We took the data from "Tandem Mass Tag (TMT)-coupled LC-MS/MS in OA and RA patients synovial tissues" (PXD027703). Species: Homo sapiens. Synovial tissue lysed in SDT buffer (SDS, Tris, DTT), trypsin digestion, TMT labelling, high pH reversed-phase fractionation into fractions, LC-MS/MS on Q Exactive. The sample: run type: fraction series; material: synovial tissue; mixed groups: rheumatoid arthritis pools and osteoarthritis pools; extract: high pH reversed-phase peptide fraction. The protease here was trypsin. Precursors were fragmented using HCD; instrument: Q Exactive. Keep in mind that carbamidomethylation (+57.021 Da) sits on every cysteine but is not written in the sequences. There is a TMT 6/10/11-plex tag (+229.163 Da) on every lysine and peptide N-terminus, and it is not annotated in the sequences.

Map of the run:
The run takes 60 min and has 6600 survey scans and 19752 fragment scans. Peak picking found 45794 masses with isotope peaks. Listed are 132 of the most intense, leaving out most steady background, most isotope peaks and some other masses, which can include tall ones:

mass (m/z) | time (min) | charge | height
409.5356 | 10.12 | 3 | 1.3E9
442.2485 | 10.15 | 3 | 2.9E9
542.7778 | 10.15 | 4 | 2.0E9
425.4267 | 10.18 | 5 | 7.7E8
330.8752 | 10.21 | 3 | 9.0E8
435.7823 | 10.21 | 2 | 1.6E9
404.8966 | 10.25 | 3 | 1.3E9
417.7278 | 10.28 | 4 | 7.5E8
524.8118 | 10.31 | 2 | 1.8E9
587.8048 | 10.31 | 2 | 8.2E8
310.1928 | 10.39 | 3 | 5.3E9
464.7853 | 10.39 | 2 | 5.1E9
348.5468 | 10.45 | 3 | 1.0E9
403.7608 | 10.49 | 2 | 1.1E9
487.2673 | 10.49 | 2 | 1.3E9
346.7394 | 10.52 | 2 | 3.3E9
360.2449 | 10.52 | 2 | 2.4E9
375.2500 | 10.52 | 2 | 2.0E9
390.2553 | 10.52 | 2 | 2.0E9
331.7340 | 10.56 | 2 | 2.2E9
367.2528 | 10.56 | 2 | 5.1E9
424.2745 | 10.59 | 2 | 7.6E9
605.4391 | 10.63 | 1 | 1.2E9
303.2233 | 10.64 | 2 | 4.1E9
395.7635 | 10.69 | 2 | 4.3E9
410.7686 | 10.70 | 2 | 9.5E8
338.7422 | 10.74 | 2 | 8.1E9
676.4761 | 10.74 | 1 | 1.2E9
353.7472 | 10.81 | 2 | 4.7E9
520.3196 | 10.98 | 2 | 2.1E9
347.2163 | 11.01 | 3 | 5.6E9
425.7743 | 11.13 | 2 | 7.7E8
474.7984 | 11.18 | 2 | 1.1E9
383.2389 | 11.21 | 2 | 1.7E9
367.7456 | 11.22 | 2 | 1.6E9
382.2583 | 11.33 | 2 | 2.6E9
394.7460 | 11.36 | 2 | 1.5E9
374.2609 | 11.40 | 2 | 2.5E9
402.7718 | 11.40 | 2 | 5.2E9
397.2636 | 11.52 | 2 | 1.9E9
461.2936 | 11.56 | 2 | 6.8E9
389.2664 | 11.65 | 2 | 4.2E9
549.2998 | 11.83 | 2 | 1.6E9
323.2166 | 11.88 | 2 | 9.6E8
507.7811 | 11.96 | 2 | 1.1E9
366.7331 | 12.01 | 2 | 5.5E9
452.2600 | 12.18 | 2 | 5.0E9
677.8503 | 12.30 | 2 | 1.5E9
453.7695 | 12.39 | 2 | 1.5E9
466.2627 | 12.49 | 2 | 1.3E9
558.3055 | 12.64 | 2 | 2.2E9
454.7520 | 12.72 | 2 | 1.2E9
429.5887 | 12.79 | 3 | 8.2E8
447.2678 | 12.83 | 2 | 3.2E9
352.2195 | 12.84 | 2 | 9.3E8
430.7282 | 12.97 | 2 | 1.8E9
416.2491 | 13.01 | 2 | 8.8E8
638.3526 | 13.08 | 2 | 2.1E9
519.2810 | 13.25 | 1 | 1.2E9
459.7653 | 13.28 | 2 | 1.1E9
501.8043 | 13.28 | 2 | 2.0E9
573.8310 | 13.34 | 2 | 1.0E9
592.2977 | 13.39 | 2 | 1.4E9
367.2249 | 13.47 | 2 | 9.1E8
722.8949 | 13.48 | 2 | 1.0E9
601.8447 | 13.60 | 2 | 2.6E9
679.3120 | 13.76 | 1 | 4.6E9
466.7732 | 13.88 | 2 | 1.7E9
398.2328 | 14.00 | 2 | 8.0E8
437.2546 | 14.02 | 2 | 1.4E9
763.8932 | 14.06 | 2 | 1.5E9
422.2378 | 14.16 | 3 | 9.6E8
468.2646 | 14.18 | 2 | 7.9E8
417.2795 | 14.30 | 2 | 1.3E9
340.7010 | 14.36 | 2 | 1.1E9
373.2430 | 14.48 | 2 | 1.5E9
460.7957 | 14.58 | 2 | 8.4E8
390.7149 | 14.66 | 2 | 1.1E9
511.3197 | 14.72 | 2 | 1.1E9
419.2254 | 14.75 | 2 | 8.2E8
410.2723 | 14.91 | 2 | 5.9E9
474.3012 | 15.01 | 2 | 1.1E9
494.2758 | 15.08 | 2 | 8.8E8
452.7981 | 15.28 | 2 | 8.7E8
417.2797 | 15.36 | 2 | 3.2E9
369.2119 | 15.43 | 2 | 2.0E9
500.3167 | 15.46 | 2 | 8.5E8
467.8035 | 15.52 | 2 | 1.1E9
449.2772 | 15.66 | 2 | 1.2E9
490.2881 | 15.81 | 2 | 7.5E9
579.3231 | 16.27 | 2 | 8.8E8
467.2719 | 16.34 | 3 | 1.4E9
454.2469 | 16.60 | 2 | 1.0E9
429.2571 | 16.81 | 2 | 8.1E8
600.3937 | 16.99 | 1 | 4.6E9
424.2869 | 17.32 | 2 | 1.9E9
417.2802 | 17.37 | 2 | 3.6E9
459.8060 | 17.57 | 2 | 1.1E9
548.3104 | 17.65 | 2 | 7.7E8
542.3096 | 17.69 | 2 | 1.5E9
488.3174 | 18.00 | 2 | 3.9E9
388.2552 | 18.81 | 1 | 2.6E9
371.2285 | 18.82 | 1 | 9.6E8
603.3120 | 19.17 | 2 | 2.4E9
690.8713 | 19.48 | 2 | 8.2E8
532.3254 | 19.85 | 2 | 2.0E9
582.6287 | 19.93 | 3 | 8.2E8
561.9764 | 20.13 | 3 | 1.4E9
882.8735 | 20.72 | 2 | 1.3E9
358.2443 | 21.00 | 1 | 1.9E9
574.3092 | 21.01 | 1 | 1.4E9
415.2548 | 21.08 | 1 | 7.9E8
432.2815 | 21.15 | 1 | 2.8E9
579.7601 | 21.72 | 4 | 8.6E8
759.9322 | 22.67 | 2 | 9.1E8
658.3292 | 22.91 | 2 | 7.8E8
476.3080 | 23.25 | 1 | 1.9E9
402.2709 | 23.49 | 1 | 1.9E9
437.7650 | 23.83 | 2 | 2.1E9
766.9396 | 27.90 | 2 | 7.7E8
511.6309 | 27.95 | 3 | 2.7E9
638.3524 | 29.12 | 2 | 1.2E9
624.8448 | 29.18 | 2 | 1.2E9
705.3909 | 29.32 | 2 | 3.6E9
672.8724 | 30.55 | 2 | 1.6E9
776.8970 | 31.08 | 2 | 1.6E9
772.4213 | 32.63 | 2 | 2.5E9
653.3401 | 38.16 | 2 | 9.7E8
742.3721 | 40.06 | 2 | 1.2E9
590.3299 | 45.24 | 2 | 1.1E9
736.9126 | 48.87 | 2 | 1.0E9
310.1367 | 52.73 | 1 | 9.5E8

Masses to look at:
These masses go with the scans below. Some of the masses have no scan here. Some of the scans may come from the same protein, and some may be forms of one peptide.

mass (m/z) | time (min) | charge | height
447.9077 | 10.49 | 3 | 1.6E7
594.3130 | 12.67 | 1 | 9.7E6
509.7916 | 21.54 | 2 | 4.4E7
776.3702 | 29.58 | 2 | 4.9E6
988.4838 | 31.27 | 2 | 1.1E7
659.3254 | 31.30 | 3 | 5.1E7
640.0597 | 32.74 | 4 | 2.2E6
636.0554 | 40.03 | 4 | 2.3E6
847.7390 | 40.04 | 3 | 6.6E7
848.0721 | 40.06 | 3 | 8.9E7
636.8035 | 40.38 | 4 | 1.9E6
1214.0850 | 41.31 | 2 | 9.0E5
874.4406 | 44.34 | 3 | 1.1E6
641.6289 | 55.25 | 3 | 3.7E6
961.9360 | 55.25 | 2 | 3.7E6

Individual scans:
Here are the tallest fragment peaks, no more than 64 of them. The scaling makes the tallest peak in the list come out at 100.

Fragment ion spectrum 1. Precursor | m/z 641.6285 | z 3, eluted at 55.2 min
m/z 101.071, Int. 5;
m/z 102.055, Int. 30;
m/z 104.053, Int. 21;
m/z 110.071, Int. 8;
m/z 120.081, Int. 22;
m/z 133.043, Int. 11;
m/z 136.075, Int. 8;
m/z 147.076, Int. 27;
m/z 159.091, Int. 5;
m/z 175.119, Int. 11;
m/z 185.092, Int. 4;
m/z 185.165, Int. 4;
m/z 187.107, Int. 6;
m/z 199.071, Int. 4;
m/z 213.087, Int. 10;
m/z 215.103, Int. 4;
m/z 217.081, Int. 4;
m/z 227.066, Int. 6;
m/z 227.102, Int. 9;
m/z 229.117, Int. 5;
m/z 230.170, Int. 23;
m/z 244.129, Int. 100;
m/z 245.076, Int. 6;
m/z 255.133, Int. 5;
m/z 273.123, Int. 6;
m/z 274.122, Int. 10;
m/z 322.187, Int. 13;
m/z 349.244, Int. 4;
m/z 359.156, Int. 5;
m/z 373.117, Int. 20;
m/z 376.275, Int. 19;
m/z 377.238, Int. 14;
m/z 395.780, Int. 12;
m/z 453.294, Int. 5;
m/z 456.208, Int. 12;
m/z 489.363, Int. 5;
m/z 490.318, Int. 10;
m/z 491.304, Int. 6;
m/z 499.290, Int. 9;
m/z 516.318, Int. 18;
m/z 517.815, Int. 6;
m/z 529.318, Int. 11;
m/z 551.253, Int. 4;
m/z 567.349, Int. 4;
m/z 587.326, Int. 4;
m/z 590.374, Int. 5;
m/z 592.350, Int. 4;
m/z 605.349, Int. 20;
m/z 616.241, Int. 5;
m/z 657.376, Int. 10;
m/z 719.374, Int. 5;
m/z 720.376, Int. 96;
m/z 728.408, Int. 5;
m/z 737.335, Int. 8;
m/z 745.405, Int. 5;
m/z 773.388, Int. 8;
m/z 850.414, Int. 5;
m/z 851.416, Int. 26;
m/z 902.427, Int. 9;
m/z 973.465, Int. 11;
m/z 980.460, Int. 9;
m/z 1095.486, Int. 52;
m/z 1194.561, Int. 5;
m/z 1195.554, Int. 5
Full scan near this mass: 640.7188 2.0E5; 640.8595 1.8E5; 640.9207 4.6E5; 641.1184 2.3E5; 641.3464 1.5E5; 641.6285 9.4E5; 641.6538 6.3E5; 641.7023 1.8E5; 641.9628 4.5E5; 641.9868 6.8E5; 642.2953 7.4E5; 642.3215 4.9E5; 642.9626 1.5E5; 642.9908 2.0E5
Annotated peaks: Q immonium (101.071); E immonium (102.055); M immonium (104.053); F immonium (120.081); C(cam) immonium (133.043); y(1)+ (147.076); internal PD-CO (185.092); internal DV-CO (187.107); internal PD (213.087); internal DV (215.103); internal ED-CO (217.081); internal ED-H2O (227.066); y(2)-NH3+ (227.102); internal ID (229.117); whole tag (230.170); y(2)+ (244.129); internal ED (245.076); internal LC (274.122); a(1)+ (349.244); y(3)+ (359.156); internal CPD (373.117); b(1)+ (377.238); y(4)+ (456.208); b(2)+ (490.318); b(3)+ (605.349); y(5)+ (616.241); b(4)+ (720.376); b(5)+ (851.416); b(6)+ (980.460); b(7)+ (1095.486); b(8)+ (1194.561); b(8)+ 13C (1195.554)
Best candidate: FIDDMEDVLCPDPQ, firm, 99%

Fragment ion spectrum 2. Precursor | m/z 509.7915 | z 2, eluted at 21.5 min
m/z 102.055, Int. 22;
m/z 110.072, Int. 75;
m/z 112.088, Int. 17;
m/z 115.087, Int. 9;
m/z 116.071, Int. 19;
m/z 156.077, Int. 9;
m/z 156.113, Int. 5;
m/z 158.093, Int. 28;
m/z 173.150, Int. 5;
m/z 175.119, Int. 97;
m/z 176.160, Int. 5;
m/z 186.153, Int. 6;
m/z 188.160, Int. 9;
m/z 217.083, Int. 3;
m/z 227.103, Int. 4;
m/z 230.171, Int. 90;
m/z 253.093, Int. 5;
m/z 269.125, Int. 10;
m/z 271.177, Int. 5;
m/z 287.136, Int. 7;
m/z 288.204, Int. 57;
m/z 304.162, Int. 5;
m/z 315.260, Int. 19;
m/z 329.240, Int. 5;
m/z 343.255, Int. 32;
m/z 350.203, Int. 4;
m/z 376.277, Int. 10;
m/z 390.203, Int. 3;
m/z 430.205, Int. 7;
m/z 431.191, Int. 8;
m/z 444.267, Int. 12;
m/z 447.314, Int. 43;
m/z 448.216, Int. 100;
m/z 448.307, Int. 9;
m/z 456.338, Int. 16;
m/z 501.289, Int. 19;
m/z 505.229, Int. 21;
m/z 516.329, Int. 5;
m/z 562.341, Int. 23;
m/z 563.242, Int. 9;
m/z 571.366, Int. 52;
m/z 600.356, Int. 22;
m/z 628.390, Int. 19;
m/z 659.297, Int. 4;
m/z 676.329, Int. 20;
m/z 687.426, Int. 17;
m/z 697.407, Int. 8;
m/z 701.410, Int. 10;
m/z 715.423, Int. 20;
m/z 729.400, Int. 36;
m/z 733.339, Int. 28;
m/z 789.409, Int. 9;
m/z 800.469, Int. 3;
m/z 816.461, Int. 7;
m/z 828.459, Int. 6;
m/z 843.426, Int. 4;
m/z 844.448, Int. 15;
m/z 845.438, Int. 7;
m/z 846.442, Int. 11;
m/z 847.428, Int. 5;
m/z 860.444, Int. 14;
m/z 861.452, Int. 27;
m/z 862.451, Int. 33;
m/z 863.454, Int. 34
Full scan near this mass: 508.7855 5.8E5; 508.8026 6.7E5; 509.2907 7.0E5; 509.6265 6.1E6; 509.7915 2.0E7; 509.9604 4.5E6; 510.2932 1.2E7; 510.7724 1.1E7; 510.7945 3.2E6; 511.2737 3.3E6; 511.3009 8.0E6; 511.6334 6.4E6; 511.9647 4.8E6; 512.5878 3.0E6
Annotated peaks: E immonium (102.055); R-NH3 immonium (112.088); y(1)-NH3+ (158.093); y(1)+ (175.119); whole tag (230.171); y(2)-NH3+ (287.136); y(2)+ (304.162); a(1)+ (315.260); b(1)+ (343.255); y(4)-H2O+ (430.205); y(4)-NH3+ (431.191); y(4)+ (448.216); b(2)+ (456.338); y(5)+ (563.242); b(3)+ (571.366); b(4)+ (628.390); y(6)-NH3+ (659.297); y(6)+ (676.329); a(5)+ (687.426); b(5)-H2O+ (697.407); b(5)+ (715.423)
Best candidate: LLDGSER, firm, 99%

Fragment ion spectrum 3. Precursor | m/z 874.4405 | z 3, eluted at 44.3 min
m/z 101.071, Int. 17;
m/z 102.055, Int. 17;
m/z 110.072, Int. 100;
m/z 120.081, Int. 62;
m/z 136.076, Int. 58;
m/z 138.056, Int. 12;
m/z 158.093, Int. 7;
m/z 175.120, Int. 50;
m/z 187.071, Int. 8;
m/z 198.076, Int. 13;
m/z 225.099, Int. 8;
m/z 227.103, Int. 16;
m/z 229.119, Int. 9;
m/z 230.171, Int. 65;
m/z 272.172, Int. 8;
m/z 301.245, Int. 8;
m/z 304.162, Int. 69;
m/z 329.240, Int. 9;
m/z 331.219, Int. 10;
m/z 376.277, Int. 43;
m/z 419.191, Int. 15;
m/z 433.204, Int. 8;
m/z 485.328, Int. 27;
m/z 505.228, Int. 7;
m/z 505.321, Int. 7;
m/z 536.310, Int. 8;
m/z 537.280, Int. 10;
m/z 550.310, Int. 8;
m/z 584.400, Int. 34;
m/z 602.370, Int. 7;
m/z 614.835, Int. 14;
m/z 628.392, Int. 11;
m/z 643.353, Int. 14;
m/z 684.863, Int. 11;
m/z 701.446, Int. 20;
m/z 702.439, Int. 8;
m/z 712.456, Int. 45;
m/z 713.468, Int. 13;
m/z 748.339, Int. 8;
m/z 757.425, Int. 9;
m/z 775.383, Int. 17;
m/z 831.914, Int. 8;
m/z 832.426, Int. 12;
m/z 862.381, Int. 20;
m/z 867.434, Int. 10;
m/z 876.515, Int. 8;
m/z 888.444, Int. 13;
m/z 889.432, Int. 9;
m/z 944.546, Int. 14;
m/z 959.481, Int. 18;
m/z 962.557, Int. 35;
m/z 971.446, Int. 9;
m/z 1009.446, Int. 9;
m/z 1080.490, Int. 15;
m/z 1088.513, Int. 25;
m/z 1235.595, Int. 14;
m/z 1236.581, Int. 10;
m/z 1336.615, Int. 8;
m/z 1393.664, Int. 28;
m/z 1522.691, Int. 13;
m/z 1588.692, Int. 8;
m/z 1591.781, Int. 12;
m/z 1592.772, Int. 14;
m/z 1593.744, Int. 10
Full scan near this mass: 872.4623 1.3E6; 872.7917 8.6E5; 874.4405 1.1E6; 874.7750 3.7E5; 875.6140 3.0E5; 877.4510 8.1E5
Annotated peaks: Q immonium (101.071); E immonium (102.055); H immonium (110.072); F immonium (120.081); Y immonium (136.076); y(1)-NH3+ (158.093); y(1)+ (175.120); internal EG (187.071); internal SH (225.099); internal LD (229.119); whole tag (230.171); a(1)+ (301.245); y(2)+ (304.162); b(1)+ (329.240); y(3)+ (419.191); b(3)+ (485.328); b(8)++ (550.310); b(4)+ (584.400); b(9)++ (614.835); b(10)++ (643.353); b(11)-H2O++ (684.863); b(5)+ (712.456); b(13)++ (831.914); b(14)++ (867.434); y(7)+ (888.444); b(7)-H2O+ (944.546); y(8)+ (959.481); b(7)+ (962.557); y(9)+ (1088.513); y(10)+ (1235.595); y(12)+ (1393.664); y(13)+ (1522.691)
Best candidate: VGVVQYSHEGTFEAIQLDDER, firm, 99%

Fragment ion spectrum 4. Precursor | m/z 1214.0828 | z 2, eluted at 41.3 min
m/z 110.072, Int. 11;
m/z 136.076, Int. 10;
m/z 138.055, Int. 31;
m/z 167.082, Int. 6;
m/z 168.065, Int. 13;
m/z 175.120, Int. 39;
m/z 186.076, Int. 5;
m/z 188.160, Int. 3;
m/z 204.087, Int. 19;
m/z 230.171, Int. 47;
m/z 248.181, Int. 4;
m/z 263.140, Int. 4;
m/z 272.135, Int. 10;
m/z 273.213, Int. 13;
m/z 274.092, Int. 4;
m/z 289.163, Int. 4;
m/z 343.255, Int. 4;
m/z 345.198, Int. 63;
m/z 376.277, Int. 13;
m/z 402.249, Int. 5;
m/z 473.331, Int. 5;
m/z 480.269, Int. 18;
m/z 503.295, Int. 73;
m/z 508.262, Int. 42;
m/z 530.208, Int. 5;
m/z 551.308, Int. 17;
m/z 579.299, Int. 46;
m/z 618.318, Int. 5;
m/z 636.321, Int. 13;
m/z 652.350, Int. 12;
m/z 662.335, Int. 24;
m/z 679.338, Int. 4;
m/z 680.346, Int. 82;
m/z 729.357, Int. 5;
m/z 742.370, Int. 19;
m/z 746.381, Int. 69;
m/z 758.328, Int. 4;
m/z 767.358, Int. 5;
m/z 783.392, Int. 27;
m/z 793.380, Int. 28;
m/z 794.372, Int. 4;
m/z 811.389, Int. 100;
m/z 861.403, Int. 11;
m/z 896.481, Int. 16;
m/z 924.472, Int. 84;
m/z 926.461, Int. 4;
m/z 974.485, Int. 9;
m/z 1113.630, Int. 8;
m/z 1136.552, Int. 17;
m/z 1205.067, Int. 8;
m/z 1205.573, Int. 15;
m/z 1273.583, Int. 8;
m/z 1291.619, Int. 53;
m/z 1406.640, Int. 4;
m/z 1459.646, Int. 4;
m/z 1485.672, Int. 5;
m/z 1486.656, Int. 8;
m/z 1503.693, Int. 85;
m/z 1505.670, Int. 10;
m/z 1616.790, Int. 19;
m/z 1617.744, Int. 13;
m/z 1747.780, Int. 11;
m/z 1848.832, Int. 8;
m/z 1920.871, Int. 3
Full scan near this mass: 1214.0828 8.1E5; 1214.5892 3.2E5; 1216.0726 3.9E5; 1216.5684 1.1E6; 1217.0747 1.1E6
Annotated peaks: Y immonium (136.076); y(1)+ (175.120); whole tag (230.171); y(2)-NH3+ (272.135); y(2)+ (289.163); b(1)+ (345.198); y(3)+ (402.249); a(2)+ (480.269); y(4)+ (503.295); b(2)+ (508.262); internal PDSTE (530.208); a(3)+ (551.308); b(3)+ (579.299); y(5)+ (618.318); a(4)+ (652.350); b(4)-H2O+ (662.335); b(4)+ (680.346); y(6)-NH3+ (729.357); y(6)+ (746.381); a(5)+ (783.392); b(5)-H2O+ (793.380); b(5)+ (811.389); y(7)+ (861.403); a(6)+ (896.481); b(6)+ (924.472); y(8)+ (974.485); b(8)+ (1136.552); parent-NH3++ (1205.573); y(11)+ (1291.619); y(12)+ (1406.640); y(13)-H2O+ (1485.672); y(13)-NH3+ (1486.656); y(13)+ (1503.693); y(14)+ (1616.790)
Best candidate: DYATMLPDSTEIDQDTINR, firm, 99%

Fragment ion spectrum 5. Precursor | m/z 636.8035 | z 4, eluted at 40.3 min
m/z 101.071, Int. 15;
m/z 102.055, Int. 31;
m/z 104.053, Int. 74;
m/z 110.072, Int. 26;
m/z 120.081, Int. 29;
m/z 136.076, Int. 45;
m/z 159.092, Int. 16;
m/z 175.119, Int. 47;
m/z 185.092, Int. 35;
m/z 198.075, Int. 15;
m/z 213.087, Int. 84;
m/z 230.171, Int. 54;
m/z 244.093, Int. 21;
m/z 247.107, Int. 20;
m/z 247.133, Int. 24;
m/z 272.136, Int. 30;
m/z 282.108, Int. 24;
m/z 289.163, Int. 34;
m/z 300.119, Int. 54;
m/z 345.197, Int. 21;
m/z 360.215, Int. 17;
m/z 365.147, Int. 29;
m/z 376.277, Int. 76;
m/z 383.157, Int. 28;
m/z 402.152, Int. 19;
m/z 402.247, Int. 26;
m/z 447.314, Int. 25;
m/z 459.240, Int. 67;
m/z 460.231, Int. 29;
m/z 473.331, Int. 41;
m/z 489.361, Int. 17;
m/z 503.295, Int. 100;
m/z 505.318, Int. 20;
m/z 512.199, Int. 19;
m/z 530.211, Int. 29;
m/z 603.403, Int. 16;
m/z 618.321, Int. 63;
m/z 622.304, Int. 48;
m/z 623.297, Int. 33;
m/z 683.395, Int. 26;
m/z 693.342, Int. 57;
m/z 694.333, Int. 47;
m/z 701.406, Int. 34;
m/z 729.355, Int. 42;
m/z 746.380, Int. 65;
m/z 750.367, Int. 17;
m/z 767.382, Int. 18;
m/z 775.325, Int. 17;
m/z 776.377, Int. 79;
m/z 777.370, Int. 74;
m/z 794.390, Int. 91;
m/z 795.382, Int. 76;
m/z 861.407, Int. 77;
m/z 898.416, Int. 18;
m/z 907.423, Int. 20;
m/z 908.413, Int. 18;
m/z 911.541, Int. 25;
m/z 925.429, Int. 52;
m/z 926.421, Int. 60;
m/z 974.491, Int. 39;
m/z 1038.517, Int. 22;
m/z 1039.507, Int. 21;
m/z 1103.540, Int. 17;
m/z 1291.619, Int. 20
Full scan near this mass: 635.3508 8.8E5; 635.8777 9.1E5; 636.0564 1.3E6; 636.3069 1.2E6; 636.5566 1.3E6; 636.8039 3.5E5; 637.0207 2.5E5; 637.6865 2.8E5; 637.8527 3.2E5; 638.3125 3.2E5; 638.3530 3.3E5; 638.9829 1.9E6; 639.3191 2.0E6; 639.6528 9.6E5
Annotated peaks: Q immonium (101.071); E immonium (102.055); M immonium (104.053); Y immonium (136.076); y(1)+ (175.119); internal PD-CO (185.092); internal PD (213.087); whole tag (230.171); internal DQ (244.093); y(2)-NH3+ (272.136); internal PDS-H2O (282.108); y(2)+ (289.163); internal PDS (300.119); y(3)+ (402.247); b(2)+ (459.240); y(4)+ (503.295); internal PDSTE (530.211); y(5)+ (618.321); b(3)+ (622.304); b(4)+ (693.342); y(6)-NH3+ (729.355); y(6)+ (746.380); b(5)-H2O+ (776.377); b(5)-NH3+ (777.370); b(5)+ (794.390); y(7)+ (861.407); b(6)-H2O+ (907.423); b(6)+ (925.429); y(8)+ (974.491); b(7)+ (1038.517); y(9)+ (1103.540); y(11)+ (1291.619)
Best candidate: NDYATMLPDSTEIDQDTINR isolated at M+3, good, 90%

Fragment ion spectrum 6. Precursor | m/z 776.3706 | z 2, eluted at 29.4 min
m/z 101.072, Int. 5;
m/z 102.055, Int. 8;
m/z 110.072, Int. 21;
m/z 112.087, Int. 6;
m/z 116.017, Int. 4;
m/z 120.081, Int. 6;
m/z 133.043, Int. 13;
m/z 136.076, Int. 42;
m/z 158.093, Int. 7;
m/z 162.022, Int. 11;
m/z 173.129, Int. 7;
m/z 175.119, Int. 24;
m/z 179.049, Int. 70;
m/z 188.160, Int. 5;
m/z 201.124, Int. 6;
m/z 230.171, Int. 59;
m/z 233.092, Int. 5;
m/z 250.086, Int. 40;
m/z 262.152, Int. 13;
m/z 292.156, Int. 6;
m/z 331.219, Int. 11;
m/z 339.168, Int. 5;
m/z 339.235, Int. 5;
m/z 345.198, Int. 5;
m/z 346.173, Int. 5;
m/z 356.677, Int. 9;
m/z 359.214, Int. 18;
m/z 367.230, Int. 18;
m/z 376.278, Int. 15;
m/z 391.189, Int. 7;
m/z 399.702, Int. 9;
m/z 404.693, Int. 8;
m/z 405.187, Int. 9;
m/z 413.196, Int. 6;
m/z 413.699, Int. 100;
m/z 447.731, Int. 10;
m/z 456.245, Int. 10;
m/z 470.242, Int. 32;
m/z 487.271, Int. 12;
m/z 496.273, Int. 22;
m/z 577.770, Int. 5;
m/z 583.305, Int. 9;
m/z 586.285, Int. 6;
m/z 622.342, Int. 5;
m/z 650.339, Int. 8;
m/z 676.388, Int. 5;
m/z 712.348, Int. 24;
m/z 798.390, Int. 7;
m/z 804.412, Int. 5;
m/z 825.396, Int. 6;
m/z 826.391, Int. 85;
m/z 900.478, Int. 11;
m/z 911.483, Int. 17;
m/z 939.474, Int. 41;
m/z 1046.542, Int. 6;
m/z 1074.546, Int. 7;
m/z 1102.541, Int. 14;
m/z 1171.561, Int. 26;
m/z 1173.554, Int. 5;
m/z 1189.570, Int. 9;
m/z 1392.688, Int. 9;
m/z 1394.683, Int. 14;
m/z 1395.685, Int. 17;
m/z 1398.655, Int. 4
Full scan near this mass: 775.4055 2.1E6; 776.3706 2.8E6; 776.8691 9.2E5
Annotated peaks: E immonium (102.055); H immonium (110.072); C(cam) immonium (133.043); Y immonium (136.076); internal SI-CO (173.129); y(1)+ (179.049); internal SI (201.124); whole tag (230.171); y(2)+ (250.086); a(1)+ (339.235); b(1)+ (367.230); b(5)-H2O++ (404.693); b(5)-NH3++ (405.187); b(5)++ (413.699); b(6)++ (470.242); b(2)+ (496.273); b(3)+ (583.305); b(8)-H2O++ (586.285); b(4)+ (712.348); b(5)+ (826.391); a(6)+ (911.483); b(6)+ (939.474); a(7)+ (1074.546); b(7)+ (1102.541); b(8)-H2O+ (1171.561); b(8)+ (1189.570)
Best candidate: HESENLYSIAC, firm, 99%

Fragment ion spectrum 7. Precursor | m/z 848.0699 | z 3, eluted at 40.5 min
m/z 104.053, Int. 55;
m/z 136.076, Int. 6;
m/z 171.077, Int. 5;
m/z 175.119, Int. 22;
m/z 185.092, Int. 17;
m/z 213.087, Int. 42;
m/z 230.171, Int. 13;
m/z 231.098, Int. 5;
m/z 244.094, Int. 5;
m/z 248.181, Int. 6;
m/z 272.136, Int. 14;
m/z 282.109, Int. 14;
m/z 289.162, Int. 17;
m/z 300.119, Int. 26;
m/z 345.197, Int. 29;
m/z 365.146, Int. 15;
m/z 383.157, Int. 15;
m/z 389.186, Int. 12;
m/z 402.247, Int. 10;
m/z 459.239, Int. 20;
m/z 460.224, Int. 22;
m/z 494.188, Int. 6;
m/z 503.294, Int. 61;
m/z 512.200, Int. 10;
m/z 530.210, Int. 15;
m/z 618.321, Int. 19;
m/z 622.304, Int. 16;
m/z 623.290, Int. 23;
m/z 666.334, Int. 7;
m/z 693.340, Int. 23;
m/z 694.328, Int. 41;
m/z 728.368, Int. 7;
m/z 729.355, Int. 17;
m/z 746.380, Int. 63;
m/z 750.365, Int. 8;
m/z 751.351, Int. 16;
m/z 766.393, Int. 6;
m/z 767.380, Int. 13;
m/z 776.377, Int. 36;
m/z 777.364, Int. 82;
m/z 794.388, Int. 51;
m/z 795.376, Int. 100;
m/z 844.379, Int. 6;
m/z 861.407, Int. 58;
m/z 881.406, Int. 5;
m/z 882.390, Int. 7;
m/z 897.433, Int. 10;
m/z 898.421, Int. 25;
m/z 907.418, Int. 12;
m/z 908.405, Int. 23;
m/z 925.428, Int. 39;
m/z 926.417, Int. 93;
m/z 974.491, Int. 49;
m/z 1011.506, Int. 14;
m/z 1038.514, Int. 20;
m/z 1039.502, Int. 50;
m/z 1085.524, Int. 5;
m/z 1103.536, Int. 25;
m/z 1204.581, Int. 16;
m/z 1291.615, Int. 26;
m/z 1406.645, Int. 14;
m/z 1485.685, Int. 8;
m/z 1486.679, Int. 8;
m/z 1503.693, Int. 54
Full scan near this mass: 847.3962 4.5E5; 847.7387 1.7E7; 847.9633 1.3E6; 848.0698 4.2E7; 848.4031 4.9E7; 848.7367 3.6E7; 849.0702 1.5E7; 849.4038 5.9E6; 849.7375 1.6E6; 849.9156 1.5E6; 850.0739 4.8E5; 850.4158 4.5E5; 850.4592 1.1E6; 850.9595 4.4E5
Annotated peaks: M immonium (104.053); Y immonium (136.076); y(1)+ (175.119); internal PD-CO (185.092); internal PD (213.087); whole tag (230.171); internal TE (231.098); internal DQ (244.094); y(2)-NH3+ (272.136); internal PDS-H2O (282.109); y(2)+ (289.162); internal PDS (300.119); y(3)+ (402.247); b(2)+ (459.239); y(4)+ (503.294); internal PDSTE (530.210); y(5)+ (618.321); b(3)+ (622.304); b(4)+ (693.340); y(6)-H2O+ (728.368); y(6)-NH3+ (729.355); y(6)+ (746.380); a(5)+ (766.393); b(5)-H2O+ (776.377); b(5)-NH3+ (777.364); b(5)+ (794.388); y(7)-NH3+ (844.379); y(7)+ (861.407); a(6)+ (897.433); b(6)-H2O+ (907.418); b(6)-NH3+ (908.405); b(6)+ (925.428); y(8)+ (974.491); b(7)+ (1038.514); y(9)-H2O+ (1085.524); y(9)+ (1103.536); y(10)+ (1204.581); y(11)+ (1291.615); y(12)+ (1406.645); y(13)-H2O+ (1485.685); y(13)-NH3+ (1486.679); y(13)+ (1503.693)
Best candidate: NDYATMLPDSTEIDQDTINR isolated at M+1, fair, 75%; else N[Deamidated]DYATMLPDSTEIDQDTINR, speculative, 15%
Either deamidation, or the instrument picked a heavier isotope.

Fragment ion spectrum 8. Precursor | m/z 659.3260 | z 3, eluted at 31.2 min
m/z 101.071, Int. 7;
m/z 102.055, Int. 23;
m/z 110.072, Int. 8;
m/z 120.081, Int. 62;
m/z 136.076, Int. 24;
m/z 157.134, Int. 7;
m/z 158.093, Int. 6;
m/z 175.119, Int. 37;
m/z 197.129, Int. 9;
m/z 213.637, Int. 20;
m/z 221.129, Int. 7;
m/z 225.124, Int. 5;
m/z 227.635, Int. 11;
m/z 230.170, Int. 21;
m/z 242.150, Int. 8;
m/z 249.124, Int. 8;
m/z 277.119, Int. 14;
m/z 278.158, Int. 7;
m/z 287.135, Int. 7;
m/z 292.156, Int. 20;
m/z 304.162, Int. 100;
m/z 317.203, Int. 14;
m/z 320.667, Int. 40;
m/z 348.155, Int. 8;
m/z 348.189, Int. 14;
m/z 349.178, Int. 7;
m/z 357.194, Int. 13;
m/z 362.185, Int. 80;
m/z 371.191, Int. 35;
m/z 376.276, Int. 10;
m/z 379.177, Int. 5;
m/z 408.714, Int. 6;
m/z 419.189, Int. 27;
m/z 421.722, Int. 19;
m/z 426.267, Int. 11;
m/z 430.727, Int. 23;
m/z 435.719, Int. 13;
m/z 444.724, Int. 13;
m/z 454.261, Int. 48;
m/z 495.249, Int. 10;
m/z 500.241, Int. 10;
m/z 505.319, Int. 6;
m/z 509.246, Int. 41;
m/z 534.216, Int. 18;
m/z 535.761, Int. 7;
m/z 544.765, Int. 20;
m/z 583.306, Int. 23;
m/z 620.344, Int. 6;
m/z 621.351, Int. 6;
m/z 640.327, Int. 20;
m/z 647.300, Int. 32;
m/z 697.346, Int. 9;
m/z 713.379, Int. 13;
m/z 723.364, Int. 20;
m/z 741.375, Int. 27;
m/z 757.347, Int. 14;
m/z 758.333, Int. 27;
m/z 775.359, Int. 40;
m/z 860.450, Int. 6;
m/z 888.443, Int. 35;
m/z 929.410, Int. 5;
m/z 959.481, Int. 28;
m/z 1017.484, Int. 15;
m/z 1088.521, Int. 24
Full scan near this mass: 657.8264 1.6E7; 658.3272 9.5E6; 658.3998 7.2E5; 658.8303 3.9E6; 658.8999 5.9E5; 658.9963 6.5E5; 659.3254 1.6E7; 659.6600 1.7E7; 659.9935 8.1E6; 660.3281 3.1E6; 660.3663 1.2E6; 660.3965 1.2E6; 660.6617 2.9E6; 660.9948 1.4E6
Compared with scan 3, the neutral mass is about 645.34 Da lighter. Shared peaks include that scan's y(1)+, y(2)+, y(3)+ and y(8)+. Shifted by that mass, divided by the ion's charge: scan 3's b(8)++ to 227.635 (b(2)++ here), b(9)++ to 292.156 (b(3)++ here), b(13)++ to 509.246 (b(7)++ here), b(14)++ to 544.765 (b(8)++ here).
Annotated peaks: Q immonium (101.071); E immonium (102.055); H immonium (110.072); F immonium (120.081); y(1)-NH3+ (158.093); y(1)+ (175.119); internal TF-CO (221.129); b(2)++ (227.635); whole tag (230.170); internal IQ (242.150); internal TF (249.124); internal FE (277.119); y(2)-NH3+ (287.135); b(3)++ (292.156); y(2)+ (304.162); b(1)+ (317.203); b(4)++ (320.667); internal FEA (348.155); b(5)-H2O++ (362.185); b(5)++ (371.191); y(6)-H2O++ (379.177); y(3)+ (419.189); a(2)+ (426.267); b(6)-H2O++ (435.719); b(6)++ (444.724); b(2)+ (454.261); b(7)-H2O++ (500.241); b(7)++ (509.246); y(4)+ (534.216); b(8)-H2O++ (535.761); b(8)++ (544.765); b(3)+ (583.306); b(4)+ (640.327); y(5)+ (647.300); a(5)+ (713.379); b(5)-H2O+ (723.364); b(5)+ (741.375); y(6)-H2O+ (757.347); y(6)-NH3+ (758.333); y(6)+ (775.359); a(6)+ (860.450); b(6)+ (888.443); y(8)+ (959.481); b(7)+ (1017.484); b(8)+ (1088.521)
Best candidate: SHEGTFEAIQLDDER, firm, 99%

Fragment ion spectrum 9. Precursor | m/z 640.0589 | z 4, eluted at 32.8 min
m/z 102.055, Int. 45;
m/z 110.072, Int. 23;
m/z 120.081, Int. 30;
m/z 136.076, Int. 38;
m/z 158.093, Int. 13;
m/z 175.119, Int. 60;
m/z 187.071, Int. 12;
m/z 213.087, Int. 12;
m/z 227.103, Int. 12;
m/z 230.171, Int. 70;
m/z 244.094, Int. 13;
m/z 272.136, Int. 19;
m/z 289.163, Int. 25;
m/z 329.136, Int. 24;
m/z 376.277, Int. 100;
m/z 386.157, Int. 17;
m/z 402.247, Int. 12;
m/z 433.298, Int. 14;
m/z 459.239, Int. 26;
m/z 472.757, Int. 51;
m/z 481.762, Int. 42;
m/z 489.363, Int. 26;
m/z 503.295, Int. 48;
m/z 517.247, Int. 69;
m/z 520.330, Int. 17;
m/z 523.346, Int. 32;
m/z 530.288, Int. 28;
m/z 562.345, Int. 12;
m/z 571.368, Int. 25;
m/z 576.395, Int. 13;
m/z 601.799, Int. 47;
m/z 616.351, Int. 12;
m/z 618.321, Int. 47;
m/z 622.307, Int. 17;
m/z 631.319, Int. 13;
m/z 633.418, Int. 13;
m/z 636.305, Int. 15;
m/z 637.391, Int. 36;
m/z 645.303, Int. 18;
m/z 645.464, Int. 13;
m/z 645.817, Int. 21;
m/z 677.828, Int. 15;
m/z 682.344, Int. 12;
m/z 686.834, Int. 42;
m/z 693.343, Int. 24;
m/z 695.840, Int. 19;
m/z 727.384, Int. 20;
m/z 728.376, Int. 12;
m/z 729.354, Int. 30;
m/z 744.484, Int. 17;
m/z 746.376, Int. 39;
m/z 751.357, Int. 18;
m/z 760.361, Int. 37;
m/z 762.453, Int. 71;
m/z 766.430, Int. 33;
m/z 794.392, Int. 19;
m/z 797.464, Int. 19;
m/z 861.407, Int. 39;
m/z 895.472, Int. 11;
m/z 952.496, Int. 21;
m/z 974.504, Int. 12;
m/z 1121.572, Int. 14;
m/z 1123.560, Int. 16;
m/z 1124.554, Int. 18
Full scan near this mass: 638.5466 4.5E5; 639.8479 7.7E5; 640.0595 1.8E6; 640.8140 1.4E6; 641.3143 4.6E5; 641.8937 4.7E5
Compared with scan 4, the neutral mass is about 130.06 Da heavier. Recurring here: scan 4's y(1)+, y(2)+, y(3)+, y(4)+, y(5)+, y(6)+, y(7)+ and y(8)+.
Annotated peaks: E immonium (102.055); Y immonium (136.076); y(1)-NH3+ (158.093); y(1)+ (175.119); whole tag (230.171); y(2)-NH3+ (272.136); y(2)+ (289.163); y(3)+ (402.247); b(2)+ (459.239); y(4)+ (503.295); y(5)+ (618.321); b(3)+ (622.307); b(4)+ (693.343); y(6)-H2O+ (728.376); y(6)-NH3+ (729.354); y(6)+ (746.376); b(5)+ (794.392); y(7)+ (861.407); y(8)+ (974.504)
Best candidate: NDYATM[Oxidation]LPDSTEIDQDTINR, good, 90%

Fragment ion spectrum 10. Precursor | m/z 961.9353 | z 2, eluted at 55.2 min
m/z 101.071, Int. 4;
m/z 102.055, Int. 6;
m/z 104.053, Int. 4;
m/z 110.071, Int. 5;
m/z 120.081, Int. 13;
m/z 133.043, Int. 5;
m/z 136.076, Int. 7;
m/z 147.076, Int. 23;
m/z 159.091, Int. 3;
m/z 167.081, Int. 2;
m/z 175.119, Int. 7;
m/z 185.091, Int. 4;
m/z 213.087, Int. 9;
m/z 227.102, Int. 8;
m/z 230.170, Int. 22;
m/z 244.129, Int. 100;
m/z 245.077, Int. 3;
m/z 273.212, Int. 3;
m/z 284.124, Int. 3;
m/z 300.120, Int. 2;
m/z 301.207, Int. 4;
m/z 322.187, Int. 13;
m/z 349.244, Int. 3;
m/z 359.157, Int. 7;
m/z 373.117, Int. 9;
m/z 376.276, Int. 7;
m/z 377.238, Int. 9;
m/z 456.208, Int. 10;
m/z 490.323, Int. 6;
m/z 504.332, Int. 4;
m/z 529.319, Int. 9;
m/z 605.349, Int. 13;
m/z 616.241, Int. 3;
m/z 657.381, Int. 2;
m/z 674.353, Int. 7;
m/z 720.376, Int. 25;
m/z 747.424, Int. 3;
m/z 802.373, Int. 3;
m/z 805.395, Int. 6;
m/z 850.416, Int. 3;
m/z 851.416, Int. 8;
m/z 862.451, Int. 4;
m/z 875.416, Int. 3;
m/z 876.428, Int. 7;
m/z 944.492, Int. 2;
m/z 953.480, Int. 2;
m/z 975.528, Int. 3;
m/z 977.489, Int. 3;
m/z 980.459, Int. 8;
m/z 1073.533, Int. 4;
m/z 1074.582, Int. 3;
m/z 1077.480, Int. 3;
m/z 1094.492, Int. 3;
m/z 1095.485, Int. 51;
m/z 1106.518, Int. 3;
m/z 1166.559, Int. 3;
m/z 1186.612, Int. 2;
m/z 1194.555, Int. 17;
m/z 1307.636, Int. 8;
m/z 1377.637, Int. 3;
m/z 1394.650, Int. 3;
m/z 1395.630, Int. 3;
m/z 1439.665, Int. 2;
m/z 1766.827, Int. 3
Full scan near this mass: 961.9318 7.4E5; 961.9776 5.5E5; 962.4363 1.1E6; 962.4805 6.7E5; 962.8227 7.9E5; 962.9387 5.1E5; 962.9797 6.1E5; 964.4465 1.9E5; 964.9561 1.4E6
The same neutral mass as scan 1, in a different charge state and at about the same time. Shared peaks include scan 1's b(6)+, b(7)+, b(8)+, y(1)+, y(2)+, y(3)+, y(4)+ and y(5)+.
Annotated peaks: Q immonium (101.071); E immonium (102.055); M immonium (104.053); F immonium (120.081); C(cam) immonium (133.043); y(1)+ (147.076); internal PD-CO (185.091); internal PD (213.087); y(2)-NH3+ (227.102); whole tag (230.170); y(2)+ (244.129); internal ED (245.077); a(1)+ (349.244); y(3)+ (359.157); internal CPD (373.117); b(1)+ (377.238); y(4)+ (456.208); b(2)+ (490.323); b(3)+ (605.349); y(5)+ (616.241); b(4)+ (720.376); b(5)+ (851.416); b(6)+ (980.459); b(7)-H2O+ (1077.480); b(7)+ (1095.485); a(8)+ (1166.559); b(8)+ (1194.555); b(9)+ (1307.636)
Best candidate: FIDDMEDVLCPDPQ, firm, 99%

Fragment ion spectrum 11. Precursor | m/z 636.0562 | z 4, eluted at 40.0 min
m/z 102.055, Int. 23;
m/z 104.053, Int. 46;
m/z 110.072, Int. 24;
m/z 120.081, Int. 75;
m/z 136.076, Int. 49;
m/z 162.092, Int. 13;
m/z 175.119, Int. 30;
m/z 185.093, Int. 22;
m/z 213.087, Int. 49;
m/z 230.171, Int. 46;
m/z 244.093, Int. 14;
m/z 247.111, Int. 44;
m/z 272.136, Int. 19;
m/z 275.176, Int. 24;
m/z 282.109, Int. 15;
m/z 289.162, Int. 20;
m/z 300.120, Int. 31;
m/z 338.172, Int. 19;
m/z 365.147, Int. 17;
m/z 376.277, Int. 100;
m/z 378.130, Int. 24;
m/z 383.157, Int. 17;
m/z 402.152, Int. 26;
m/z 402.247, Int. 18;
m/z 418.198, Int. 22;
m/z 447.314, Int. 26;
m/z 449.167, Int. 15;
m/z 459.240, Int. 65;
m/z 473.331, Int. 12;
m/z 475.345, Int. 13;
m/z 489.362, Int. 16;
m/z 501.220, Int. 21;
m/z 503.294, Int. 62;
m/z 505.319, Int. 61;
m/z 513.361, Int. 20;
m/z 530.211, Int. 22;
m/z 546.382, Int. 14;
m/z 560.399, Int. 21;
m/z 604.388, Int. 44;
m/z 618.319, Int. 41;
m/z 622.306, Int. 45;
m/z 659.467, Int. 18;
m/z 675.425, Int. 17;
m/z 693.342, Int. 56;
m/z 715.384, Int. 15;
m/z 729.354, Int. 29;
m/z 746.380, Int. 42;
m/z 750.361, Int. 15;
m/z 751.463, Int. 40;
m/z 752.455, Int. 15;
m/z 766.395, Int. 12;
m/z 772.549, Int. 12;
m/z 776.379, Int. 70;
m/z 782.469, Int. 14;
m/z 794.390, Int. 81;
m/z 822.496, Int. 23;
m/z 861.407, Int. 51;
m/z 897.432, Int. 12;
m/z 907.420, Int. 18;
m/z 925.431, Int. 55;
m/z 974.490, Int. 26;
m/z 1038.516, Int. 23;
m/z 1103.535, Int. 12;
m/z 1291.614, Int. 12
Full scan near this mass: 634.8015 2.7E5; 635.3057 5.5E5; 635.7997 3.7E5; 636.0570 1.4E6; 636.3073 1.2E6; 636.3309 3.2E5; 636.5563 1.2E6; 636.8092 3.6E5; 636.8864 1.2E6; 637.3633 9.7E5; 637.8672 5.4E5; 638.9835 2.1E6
Relative to scan 9, the neutral mass is about 16.01 Da lighter. Shared peaks include that scan's y(1)+, y(2)+, y(3)+, y(4)+, y(5)+, y(6)+, y(7)+ and y(8)+.
Annotated peaks: E immonium (102.055); M immonium (104.053); Y immonium (136.076); y(1)+ (175.119); internal PD-CO (185.093); internal PD (213.087); whole tag (230.171); internal DQ (244.093); y(2)-NH3+ (272.136); internal PDS-H2O (282.109); y(2)+ (289.162); internal PDS (300.120); y(3)+ (402.247); b(2)+ (459.240); y(4)+ (503.294); internal PDSTE (530.211); y(5)+ (618.319); b(3)+ (622.306); b(4)+ (693.342); y(6)-NH3+ (729.354); y(6)+ (746.380); a(5)+ (766.395); b(5)-H2O+ (776.379); b(5)+ (794.390); y(7)+ (861.407); a(6)+ (897.432); b(6)-H2O+ (907.420); b(6)+ (925.431); y(8)+ (974.490); b(7)+ (1038.516); y(9)+ (1103.535); y(11)+ (1291.614)
Best candidate: NDYATMLPDSTEIDQDTINR, firm, 99%

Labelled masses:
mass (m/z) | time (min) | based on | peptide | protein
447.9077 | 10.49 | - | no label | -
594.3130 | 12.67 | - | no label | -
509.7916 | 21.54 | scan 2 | LLDGSER | COL6A2 (or a close relative)
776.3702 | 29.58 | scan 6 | HESENLYSIAC | COL6A2
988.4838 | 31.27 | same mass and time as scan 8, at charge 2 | SHEGTFEAIQLDDER | COL6A2
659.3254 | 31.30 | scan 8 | SHEGTFEAIQLDDER | COL6A2
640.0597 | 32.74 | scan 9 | NDYATM[Oxidation]LPDSTEIDQDTINR | COL6A2
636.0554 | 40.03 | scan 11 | NDYATMLPDSTEIDQDTINR | COL6A2
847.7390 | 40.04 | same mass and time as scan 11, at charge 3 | NDYATMLPDSTEIDQDTINR | COL6A2
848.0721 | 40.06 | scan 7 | NDYATMLPDSTEIDQDTINR isolated at M+1 (uncertain) | COL6A2
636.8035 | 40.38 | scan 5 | NDYATMLPDSTEIDQDTINR isolated at M+3 | COL6A2
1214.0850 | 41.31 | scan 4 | DYATMLPDSTEIDQDTINR | COL6A2
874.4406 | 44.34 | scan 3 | VGVVQYSHEGTFEAIQLDDER | COL6A2
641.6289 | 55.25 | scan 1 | FIDDMEDVLCPDPQ | COL6A2
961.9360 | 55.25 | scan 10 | FIDDMEDVLCPDPQ | COL6A2

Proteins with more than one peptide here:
- Scans 1, 2, 3, 4, 5, 6, 7, 8, 9, 10 and 11: 7 peptides of Collagen alpha-2(VI) chain (COL6A2, P12110). These scans cover residues 214-233, 660-680, 767-777, 797-810 and 837-843 of its 1019 residues. 1 of the peptides could also come from a close relative.